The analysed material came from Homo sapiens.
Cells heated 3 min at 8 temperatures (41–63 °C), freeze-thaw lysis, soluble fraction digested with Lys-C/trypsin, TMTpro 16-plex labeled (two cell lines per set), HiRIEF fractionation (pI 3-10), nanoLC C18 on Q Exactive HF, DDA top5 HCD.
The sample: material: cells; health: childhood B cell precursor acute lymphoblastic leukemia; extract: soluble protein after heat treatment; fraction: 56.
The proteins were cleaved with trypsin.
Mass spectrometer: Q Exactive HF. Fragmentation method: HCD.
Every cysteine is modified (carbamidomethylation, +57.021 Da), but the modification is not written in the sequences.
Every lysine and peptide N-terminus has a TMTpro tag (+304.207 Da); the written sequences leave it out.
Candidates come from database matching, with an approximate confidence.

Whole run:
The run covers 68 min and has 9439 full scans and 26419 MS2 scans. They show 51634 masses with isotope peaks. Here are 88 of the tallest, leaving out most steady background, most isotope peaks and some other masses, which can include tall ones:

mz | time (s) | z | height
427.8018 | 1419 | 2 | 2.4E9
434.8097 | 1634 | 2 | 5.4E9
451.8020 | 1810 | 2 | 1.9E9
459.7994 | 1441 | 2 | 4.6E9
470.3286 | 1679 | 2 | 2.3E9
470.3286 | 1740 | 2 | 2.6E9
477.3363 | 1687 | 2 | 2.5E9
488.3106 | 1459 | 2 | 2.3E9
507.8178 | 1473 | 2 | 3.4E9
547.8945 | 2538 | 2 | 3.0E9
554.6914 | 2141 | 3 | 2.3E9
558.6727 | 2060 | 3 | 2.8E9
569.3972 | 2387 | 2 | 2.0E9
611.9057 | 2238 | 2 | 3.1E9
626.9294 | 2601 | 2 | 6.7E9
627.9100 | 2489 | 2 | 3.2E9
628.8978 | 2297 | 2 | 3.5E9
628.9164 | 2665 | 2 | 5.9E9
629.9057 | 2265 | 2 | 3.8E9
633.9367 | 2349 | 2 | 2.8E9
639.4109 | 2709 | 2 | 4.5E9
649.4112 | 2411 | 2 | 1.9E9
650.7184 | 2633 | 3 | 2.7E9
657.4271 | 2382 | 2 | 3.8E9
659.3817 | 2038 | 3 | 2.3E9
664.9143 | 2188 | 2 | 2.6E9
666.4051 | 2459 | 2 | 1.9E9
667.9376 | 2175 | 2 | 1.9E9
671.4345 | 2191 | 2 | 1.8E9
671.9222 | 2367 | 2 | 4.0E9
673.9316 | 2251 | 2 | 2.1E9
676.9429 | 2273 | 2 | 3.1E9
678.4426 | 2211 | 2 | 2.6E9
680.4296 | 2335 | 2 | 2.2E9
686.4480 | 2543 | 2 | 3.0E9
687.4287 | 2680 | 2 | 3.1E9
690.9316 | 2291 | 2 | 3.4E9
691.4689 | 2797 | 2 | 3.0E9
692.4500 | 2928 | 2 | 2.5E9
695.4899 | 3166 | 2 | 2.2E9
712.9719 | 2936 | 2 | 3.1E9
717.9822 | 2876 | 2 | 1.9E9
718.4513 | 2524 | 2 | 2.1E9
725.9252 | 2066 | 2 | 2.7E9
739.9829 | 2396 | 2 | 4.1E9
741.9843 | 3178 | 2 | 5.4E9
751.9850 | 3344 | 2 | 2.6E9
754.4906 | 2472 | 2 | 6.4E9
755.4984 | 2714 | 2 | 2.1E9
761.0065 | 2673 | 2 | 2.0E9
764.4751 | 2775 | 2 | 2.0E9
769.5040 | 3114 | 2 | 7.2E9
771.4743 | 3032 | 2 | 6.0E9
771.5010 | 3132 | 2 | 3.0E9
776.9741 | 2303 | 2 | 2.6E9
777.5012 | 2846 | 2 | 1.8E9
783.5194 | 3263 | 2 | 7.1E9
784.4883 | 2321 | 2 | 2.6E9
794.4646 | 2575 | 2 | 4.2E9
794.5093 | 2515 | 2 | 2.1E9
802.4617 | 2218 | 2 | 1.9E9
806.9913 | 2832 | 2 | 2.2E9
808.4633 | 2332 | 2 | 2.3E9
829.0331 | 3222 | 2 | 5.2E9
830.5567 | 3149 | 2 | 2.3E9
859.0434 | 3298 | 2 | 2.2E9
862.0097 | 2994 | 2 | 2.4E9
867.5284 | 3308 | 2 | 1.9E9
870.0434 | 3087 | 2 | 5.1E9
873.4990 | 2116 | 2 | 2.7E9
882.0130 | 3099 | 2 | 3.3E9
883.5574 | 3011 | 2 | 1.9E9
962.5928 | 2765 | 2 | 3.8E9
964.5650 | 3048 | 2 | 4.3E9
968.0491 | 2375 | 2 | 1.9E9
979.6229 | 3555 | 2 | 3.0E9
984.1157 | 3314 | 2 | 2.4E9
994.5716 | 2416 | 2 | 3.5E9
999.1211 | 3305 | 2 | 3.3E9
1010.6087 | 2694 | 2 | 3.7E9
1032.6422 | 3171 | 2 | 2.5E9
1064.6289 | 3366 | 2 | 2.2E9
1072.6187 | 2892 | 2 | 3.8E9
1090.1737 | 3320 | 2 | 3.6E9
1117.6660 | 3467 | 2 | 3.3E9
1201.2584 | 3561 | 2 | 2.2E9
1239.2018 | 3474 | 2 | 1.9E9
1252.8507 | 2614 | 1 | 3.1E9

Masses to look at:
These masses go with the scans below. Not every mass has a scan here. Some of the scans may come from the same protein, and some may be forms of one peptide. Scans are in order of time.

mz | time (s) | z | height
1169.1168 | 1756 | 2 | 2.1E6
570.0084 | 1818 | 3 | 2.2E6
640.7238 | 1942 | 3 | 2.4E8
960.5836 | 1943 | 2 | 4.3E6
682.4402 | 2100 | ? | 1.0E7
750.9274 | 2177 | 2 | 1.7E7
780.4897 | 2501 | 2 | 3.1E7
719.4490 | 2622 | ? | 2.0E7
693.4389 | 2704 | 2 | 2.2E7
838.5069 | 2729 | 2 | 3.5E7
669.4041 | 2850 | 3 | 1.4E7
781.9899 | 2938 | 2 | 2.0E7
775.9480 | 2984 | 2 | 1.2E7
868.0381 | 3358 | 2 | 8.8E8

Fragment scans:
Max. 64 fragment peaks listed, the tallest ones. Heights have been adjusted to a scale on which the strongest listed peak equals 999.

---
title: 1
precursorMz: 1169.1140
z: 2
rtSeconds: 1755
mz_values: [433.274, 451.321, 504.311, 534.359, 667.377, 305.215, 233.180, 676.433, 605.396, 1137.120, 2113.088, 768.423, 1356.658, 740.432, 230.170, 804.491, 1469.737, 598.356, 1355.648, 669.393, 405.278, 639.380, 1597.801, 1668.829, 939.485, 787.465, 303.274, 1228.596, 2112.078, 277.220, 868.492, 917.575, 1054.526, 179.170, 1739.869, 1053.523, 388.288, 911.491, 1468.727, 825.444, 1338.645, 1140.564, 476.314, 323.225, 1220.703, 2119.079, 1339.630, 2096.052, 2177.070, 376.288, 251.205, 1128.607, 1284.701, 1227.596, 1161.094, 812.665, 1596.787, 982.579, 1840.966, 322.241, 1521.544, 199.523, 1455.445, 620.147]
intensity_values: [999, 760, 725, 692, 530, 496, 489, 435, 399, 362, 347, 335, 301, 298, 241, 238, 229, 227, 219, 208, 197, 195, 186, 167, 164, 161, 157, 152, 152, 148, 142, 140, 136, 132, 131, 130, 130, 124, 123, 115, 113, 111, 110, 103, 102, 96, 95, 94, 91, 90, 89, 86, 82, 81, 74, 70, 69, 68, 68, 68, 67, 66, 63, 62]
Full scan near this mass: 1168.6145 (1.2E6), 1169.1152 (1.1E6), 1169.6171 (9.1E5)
Top candidate: QAYTGNNSSQIQAAM[Oxidation]K at M+1
Confidence in the match: 0.90
Runners-up: QAYTGNNSSQ[Deamidated]IQAAM[Oxidation]K [0.05]
Either deamidation, or the instrument picked a heavier isotope.
Source protein: Mitochondrial import receptor subunit TOM70 (TOMM70, O94826)
Fragments explained for the first candidate:
tag ion: 305.215
a1: 405.278
b1: 433.274
y1: 451.321
a2: 476.314
b2: 504.311
y2-CH4SO: 534.359
y2: 598.356
y3-CH4SO: 605.396
a3: 639.380
b3: 667.377
y3: 669.393
y4-CH4SO: 676.433
y4: 740.432
b4: 768.423
y5-CH4SO: 804.491
b5: 825.444
y5: 868.492
a6: 911.491
y6-CH4SO: 917.575
b6: 939.485
b7: 1053.523
b7 M+1: 1054.526
b8: 1140.564
b9: 1227.596
b9 M+1: 1228.596
b10: 1355.648
b10 M+1: 1356.658
b11: 1468.727
b11 M+1: 1469.737
b12: 1596.787
b12 M+1: 1597.801

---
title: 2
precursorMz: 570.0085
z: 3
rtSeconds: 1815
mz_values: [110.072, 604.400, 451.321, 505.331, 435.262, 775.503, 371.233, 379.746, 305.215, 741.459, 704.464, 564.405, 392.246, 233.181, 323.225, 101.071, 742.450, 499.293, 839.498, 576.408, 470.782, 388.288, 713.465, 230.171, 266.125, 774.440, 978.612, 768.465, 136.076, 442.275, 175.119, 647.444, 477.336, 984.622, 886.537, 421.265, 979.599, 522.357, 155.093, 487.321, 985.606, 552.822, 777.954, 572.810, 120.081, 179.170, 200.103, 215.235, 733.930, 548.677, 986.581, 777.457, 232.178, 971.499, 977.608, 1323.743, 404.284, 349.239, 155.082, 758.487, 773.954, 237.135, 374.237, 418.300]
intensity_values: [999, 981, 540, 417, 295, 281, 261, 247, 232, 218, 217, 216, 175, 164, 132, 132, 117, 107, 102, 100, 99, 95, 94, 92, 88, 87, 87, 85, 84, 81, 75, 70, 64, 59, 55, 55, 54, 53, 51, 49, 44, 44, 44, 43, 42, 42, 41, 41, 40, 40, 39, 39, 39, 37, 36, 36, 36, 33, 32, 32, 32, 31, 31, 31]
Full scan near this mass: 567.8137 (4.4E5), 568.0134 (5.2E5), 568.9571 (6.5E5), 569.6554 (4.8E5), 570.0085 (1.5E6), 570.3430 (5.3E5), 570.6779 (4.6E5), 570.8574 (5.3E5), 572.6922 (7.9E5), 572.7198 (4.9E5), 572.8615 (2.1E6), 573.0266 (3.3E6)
Top candidate: SIVHQAGM[Oxidation]LK
Confidence in the match: 0.99
Source protein: Actin-related protein 2/3 complex subunit 2 (ARPC2, O15144)
Peaks accounted for:
Imm-Q: 101.071
Imm-H: 110.072
int. QA: 200.103
int. VH: 237.135
int. HQ: 266.125
tag ion: 305.215
b4++: 371.233
b1: 392.246
b5++: 435.262
y1: 451.321
b6++: 470.782
a2: 477.336
b2-H2O: 487.321
b7++: 499.293
b2: 505.331
parent-CH4SO+++: 548.677
y2: 564.405
b8++: 572.810
a3: 576.408
b3: 604.400
y3-CH4SO: 647.444
y4-CH4SO: 704.464
a4: 713.465
b4: 741.459
y4: 768.465
y5-CH4SO: 775.503
y5: 839.498

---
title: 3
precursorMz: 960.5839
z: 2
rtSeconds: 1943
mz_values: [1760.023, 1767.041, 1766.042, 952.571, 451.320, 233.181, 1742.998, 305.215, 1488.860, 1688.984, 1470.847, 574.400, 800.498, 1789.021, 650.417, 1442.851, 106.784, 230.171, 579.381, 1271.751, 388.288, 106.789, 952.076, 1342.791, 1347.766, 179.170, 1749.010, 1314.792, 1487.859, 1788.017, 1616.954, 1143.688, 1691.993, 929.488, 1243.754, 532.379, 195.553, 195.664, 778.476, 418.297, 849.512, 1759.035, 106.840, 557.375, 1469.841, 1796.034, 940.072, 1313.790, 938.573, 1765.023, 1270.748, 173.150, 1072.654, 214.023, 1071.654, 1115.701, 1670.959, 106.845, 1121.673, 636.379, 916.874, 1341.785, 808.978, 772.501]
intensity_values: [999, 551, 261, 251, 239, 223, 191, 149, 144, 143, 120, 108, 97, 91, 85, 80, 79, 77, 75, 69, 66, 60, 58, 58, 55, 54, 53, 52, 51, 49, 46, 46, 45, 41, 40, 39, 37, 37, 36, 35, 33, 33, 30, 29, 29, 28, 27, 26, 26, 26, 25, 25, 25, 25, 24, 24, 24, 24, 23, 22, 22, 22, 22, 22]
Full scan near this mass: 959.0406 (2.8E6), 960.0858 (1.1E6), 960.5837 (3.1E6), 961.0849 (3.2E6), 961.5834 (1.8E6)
Top candidate: LRPESALAQAQK
Confidence in the match: 0.99
Source protein: Mitochondrial import receptor subunit TOM70 (TOMM70, O94826)
Peaks accounted for:
tag ion: 305.215
b1: 418.297
y1: 451.320
b2-NH3: 557.375
b2: 574.400
y2: 579.381
y3: 650.417
a4: 772.501
y4: 778.476
b4: 800.498
y5: 849.512
parent-NH3++: 952.076
b7: 1071.654
b7 M+1: 1072.654
b9: 1270.748
a10: 1313.790
b10: 1341.785
b11: 1469.841

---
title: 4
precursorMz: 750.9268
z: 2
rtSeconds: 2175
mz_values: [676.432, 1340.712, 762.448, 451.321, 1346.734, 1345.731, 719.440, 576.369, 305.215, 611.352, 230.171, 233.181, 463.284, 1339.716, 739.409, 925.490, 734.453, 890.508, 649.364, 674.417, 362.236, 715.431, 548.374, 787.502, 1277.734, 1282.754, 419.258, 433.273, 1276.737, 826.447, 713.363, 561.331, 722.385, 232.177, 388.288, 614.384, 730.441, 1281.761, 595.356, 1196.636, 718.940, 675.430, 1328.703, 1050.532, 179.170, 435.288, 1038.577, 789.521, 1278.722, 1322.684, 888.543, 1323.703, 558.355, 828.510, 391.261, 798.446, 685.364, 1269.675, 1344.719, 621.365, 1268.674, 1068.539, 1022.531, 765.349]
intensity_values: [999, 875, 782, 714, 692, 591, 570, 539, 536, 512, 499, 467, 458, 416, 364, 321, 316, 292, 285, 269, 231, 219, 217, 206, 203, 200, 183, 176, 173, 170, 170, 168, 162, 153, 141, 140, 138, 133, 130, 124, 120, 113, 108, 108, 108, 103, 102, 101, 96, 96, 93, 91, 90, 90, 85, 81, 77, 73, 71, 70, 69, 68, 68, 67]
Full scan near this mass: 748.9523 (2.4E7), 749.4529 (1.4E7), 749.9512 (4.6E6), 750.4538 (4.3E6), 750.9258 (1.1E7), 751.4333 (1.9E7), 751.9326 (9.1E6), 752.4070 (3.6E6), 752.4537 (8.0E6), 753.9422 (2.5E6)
Top candidate: GTLWQCK
Confidence in the match: 0.99
Source protein: tRNA (guanine(6)-N(2))-methyltransferase THUMP3 (THUMPD3, Q9BV44)
Peaks accounted for:
tag ion: 305.215
b1: 362.236
a2: 435.288
y1: 451.321
b2: 463.284
a3: 548.374
b3-H2O: 558.355
b3: 576.369
y2: 611.352
y3-NH3: 722.385
a4: 734.453
y3: 739.409
b4: 762.448
b5: 890.508
y4: 925.490
y5: 1038.577
b6: 1050.532

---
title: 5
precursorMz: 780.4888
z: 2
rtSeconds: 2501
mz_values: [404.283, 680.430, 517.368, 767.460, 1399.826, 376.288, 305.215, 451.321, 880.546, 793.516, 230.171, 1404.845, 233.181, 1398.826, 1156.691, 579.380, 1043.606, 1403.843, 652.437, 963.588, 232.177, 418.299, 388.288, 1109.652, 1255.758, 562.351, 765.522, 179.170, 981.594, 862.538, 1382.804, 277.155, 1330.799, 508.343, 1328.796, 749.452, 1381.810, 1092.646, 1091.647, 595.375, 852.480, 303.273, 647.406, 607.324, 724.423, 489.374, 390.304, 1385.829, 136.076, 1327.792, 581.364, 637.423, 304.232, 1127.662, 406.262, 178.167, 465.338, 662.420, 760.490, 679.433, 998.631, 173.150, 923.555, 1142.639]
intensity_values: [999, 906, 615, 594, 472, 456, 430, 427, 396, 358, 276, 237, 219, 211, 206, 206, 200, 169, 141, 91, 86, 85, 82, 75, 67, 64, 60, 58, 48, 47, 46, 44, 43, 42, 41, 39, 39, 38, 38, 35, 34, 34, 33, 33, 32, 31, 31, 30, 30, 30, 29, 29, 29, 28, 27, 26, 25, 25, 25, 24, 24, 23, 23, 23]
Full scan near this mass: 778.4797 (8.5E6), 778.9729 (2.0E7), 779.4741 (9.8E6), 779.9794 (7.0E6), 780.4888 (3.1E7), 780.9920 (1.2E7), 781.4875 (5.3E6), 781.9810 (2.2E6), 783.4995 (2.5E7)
Top candidate: VLYISTQK
Confidence in the match: 0.99
Source protein: U6 snRNA-associated Sm-like protein LSm6 (LSM6, P62312)
Peaks accounted for:
Imm-Y: 136.076
int. LY: 277.155
tag ion: 305.215
a1: 376.288
b1: 404.283
y1: 451.321
a2: 489.374
b2: 517.368
y2-NH3: 562.351
y2: 579.380
a3: 652.437
b3-H2O: 662.420
b3: 680.430
y4-H2O: 749.452
a4: 765.522
y4: 767.460
b4: 793.516
b5-H2O: 862.538
b5: 880.546
b6-H2O: 963.588
b6: 981.594
y6: 1043.606
b7-H2O: 1091.647
b7-H2O M+1: 1092.646
b7: 1109.652
y7: 1156.691

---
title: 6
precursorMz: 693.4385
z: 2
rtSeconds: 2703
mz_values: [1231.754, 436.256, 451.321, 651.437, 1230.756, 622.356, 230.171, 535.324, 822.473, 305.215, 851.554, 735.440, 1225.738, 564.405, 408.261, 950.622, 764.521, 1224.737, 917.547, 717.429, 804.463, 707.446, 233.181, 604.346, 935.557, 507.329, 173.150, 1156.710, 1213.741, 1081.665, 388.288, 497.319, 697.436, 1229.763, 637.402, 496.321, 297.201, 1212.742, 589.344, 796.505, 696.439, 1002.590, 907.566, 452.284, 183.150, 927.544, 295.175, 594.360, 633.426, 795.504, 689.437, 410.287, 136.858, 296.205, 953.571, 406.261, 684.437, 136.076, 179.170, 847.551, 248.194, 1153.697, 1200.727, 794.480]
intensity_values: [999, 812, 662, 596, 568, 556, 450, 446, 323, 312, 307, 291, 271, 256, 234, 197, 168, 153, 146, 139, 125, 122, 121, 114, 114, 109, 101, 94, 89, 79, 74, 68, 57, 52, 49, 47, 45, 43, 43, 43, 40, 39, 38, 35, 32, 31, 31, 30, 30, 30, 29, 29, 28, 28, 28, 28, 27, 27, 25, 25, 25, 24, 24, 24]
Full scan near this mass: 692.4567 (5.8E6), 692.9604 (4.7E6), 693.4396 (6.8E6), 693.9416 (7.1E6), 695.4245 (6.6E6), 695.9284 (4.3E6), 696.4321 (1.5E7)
Top candidate: MVSISLK
Confidence in the match: 0.99
Source protein: Actin-related protein 2/3 complex subunit 2 (ARPC2, O15144)
Peaks accounted for:
tag ion: 305.215
a1: 408.261
b1: 436.256
y1: 451.321
a2: 507.329
b2: 535.324
y2: 564.405
a3: 594.360
b3-H2O: 604.346
b3: 622.356
y3-H2O: 633.426
y3: 651.437
parent-H2O++: 684.437
a4: 707.446
b4-H2O: 717.429
b4: 735.440
y4: 764.521
a5: 794.480
b5-H2O: 804.463
b5: 822.473
y5: 851.554
a6: 907.566
b6-H2O: 917.547
b6: 935.557
y6: 950.622

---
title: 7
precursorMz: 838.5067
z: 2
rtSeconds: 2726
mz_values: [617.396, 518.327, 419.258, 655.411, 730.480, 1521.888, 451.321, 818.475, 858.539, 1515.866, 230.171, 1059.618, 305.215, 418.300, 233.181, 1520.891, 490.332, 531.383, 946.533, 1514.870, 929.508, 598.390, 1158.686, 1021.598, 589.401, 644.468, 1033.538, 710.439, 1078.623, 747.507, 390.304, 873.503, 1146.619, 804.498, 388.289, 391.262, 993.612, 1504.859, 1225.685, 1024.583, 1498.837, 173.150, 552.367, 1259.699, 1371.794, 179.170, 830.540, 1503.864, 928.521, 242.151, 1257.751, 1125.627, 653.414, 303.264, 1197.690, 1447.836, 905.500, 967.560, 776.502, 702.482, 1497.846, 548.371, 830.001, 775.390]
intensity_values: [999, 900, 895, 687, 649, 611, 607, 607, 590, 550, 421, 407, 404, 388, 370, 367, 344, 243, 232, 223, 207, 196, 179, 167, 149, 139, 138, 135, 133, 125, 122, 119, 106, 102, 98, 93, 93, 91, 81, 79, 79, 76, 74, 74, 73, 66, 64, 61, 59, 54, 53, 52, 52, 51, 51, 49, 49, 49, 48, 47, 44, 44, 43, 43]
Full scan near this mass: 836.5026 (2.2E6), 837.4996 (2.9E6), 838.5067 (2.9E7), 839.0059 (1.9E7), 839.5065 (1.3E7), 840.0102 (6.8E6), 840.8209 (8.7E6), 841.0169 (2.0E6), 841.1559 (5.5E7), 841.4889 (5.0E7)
Top candidate: NVVLQYGFK
Confidence in the match: 0.99
Source protein: Carnosine N-methyltransferase (CARNMT1, Q8N4J0)
Peaks accounted for:
int. LQ: 242.151
tag ion: 305.215
a1: 391.262
b1: 419.258
y1: 451.321
a2: 490.332
b2: 518.327
a3: 589.401
y2: 598.390
b3: 617.396
y3: 655.411
a4: 702.482
b4: 730.480
y4: 818.475
parent-NH3++: 830.001
a5: 830.540
b5: 858.539
y5-NH3: 929.508
y5: 946.533
a6: 993.612
b6: 1021.598
y6: 1059.618
b7: 1078.623
y7: 1158.686
a8: 1197.690
b8: 1225.685
y8: 1257.751

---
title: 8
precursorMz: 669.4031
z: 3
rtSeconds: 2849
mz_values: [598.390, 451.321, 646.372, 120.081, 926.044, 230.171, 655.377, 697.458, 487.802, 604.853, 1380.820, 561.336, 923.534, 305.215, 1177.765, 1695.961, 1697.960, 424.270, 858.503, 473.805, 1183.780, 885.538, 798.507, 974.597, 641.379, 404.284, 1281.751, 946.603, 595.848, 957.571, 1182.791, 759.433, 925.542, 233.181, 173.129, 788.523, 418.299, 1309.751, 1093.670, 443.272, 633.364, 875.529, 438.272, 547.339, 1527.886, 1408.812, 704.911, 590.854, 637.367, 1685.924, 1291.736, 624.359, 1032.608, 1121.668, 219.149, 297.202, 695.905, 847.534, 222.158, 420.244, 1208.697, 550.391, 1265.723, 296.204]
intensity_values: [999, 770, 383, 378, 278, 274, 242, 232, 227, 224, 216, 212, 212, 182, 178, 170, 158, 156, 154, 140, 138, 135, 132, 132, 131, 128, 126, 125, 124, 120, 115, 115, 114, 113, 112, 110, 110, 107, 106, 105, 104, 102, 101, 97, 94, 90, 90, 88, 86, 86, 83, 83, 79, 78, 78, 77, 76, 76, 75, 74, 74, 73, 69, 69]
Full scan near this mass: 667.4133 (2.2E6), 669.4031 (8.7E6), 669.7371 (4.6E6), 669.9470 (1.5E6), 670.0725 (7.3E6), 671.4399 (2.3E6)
Top candidate: DRVTVVFSTVFK
Confidence in the match: 0.99
Source protein: Actin-related protein 2/3 complex subunit 2 (ARPC2, O15144)
Peaks accounted for:
Imm-F: 120.081
tag ion: 305.215
b1: 420.244
b5++: 438.272
y5++: 443.272
y1: 451.321
b6++: 487.802
b7++: 561.336
b8-H2O++: 595.848
y2: 598.390
b8++: 604.853
b9-H2O++: 646.372
b9++: 655.377
b10-H2O++: 695.905
y3: 697.458
b10++: 704.911
b4-NH3: 759.433
y4: 798.507
a5: 847.534
b5-NH3: 858.503
b5: 875.529
y5: 885.538
a6: 946.603
b6-NH3: 957.571
b6: 974.597
y6: 1032.608
a7: 1093.670
b7: 1121.668
b8: 1208.697
a9: 1281.751
b9-H2O: 1291.736
b9: 1309.751
a10: 1380.820
b10: 1408.812

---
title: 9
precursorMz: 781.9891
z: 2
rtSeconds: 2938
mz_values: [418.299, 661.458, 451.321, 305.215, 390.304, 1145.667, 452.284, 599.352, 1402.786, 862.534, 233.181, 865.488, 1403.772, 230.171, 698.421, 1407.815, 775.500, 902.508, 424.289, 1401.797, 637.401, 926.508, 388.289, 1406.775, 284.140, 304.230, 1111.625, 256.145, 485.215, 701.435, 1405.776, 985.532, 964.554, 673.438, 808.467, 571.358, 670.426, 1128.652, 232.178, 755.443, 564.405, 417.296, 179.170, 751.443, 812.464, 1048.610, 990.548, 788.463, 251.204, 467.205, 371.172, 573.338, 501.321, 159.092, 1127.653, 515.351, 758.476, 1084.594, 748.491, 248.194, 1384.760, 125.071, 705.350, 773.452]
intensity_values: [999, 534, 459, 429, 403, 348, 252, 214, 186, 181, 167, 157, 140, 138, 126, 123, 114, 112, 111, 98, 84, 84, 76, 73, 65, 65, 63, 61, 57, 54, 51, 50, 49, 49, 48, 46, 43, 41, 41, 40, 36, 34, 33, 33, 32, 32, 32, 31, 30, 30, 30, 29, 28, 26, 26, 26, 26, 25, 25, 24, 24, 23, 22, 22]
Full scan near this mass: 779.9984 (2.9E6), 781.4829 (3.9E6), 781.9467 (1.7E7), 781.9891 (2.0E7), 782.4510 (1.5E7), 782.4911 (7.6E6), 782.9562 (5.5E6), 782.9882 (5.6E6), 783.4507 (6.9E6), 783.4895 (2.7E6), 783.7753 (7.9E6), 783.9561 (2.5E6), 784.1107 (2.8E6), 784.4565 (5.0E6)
Top candidate: LPWSNPLK
Confidence in the match: 0.90
Source protein: tRNA (guanine(6)-N(2))-methyltransferase THUMP3 (THUMPD3, Q9BV44)
Peaks accounted for:
Imm-W: 159.092
int. PW-CO: 256.145
int. PW: 284.140
tag ion: 305.215
int. PWS: 371.172
a1: 390.304
b1: 418.299
y1: 451.321
int. PWSN: 485.215
b2: 515.351
y2: 564.405
y7++: 573.338
y3: 661.458
a3: 673.438
b3: 701.435
y4-NH3: 758.476
y4: 775.500
b4: 788.463
y5: 862.534
b5: 902.508
y6: 1048.610
y7-H2O: 1127.653
y7: 1145.667

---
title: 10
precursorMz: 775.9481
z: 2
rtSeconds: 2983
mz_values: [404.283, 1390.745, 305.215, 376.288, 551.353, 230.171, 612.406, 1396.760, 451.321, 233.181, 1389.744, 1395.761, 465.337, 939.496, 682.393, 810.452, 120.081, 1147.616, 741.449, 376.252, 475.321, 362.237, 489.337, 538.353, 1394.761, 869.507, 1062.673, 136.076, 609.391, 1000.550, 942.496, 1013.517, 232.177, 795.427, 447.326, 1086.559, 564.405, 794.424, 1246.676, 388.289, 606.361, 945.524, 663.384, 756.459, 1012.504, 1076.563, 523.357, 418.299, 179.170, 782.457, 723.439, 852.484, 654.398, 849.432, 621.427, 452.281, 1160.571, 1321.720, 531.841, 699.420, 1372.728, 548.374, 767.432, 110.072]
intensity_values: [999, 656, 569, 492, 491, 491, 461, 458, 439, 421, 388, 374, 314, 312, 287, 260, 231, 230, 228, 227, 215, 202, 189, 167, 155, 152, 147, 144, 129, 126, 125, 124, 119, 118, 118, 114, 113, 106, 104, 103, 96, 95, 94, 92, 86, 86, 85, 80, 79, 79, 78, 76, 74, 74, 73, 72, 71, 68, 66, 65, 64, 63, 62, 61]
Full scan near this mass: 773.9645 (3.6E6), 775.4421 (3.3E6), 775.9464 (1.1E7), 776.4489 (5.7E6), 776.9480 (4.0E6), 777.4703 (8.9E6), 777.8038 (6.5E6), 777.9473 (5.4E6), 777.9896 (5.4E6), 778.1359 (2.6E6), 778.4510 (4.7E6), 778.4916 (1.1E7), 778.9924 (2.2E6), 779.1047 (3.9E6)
Top candidate: no peptide assigned

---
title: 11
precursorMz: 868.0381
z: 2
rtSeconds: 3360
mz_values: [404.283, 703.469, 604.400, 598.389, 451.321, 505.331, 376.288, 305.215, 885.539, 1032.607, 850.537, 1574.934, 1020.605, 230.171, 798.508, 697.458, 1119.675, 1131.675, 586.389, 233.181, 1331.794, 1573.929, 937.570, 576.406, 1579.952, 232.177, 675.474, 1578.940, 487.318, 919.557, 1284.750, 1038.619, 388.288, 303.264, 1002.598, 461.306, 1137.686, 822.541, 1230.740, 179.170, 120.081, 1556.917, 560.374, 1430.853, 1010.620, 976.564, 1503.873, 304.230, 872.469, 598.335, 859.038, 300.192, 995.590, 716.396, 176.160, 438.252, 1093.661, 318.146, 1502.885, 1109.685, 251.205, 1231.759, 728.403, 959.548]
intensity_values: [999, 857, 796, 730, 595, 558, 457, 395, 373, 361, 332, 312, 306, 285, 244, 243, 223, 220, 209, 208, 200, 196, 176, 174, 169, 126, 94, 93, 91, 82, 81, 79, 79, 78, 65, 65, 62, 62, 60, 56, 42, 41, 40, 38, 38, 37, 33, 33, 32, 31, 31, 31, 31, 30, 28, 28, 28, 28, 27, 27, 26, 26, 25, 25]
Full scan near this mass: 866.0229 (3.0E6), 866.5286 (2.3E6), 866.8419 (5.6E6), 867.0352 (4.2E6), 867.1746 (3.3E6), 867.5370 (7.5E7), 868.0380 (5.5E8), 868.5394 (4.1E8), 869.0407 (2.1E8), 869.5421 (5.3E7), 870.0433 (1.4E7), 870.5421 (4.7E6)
Against scan 8, the neutral mass is about 271.13 Da lighter. Recurring here: scan 8's y1, y2, y3, y4, y5 and y6. Moved by the same mass: that scan's b5 to 604.400 (b3 here), b6 to 703.469 (b4 here), b7 to 850.537 (b5 here), b8 to 937.570 (b6 here), b9 to 1038.619 (b7 here).
Top candidate: VTVVFSTVFK
Confidence in the match: 0.99
Source protein: Actin-related protein 2/3 complex subunit 2 (ARPC2, O15144)
Peaks accounted for:
Imm-F: 120.081
int. TVV: 300.192
tag ion: 305.215
a1: 376.288
b1: 404.283
y1: 451.321
b2-H2O: 487.318
b2: 505.331
a3: 576.406
b3-H2O: 586.389
y2: 598.389
b3: 604.400
a4: 675.474
y3: 697.458
b4: 703.469
y4: 798.508
a5: 822.541
b5: 850.537
parent-H2O++: 859.038
y5: 885.539
b6-H2O: 919.557
b6: 937.570
a7: 1010.620
b7-H2O: 1020.605
y6: 1032.607
b7: 1038.619
a8: 1109.685
b8-H2O: 1119.675
y7: 1131.675
b8: 1137.686
y8: 1230.740
b9: 1284.750
y9: 1331.794

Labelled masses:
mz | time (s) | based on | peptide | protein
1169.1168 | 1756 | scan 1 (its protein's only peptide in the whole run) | QAYTGNNSSQIQAAM[Oxidation]K at M+1 | TOMM70 (rests on one peptide)
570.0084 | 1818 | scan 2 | SIVHQAGM[Oxidation]LK | ARPC2
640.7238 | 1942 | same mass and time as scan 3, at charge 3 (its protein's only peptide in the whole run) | LRPESALAQAQK | TOMM70 (rests on one peptide)
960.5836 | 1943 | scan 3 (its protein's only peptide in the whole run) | LRPESALAQAQK | TOMM70 (rests on one peptide)
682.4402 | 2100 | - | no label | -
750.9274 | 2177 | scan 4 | GTLWQCK | THUMPD3
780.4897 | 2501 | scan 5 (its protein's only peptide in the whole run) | VLYISTQK | LSM6 (rests on one peptide)
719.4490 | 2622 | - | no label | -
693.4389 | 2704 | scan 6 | MVSISLK | ARPC2
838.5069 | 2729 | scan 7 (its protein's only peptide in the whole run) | NVVLQYGFK | CARNMT1 (rests on one peptide)
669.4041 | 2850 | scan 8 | DRVTVVFSTVFK | ARPC2
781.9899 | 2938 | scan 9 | LPWSNPLK | THUMPD3
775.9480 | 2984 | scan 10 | no label | -
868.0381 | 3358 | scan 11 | VTVVFSTVFK | ARPC2

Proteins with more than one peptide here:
- Scans 1 and 3: 2 peptides of Mitochondrial import receptor subunit TOM70 (TOMM70, O94826). These scans cover residues 430-441 and 448-463 of its 608 residues.
- Scans 2, 6, 8 and 11: 4 peptides of Actin-related protein 2/3 complex subunit 2 (ARPC2, O15144). These scans cover residues 56-62, 108-117 and 159-170 of its 300 residues.
- Scans 4 and 9: 2 peptides of tRNA (guanine(6)-N(2))-methyltransferase THUMP3 (THUMPD3, Q9BV44). These scans cover residues 124-131 and 500-506 of its 507 residues.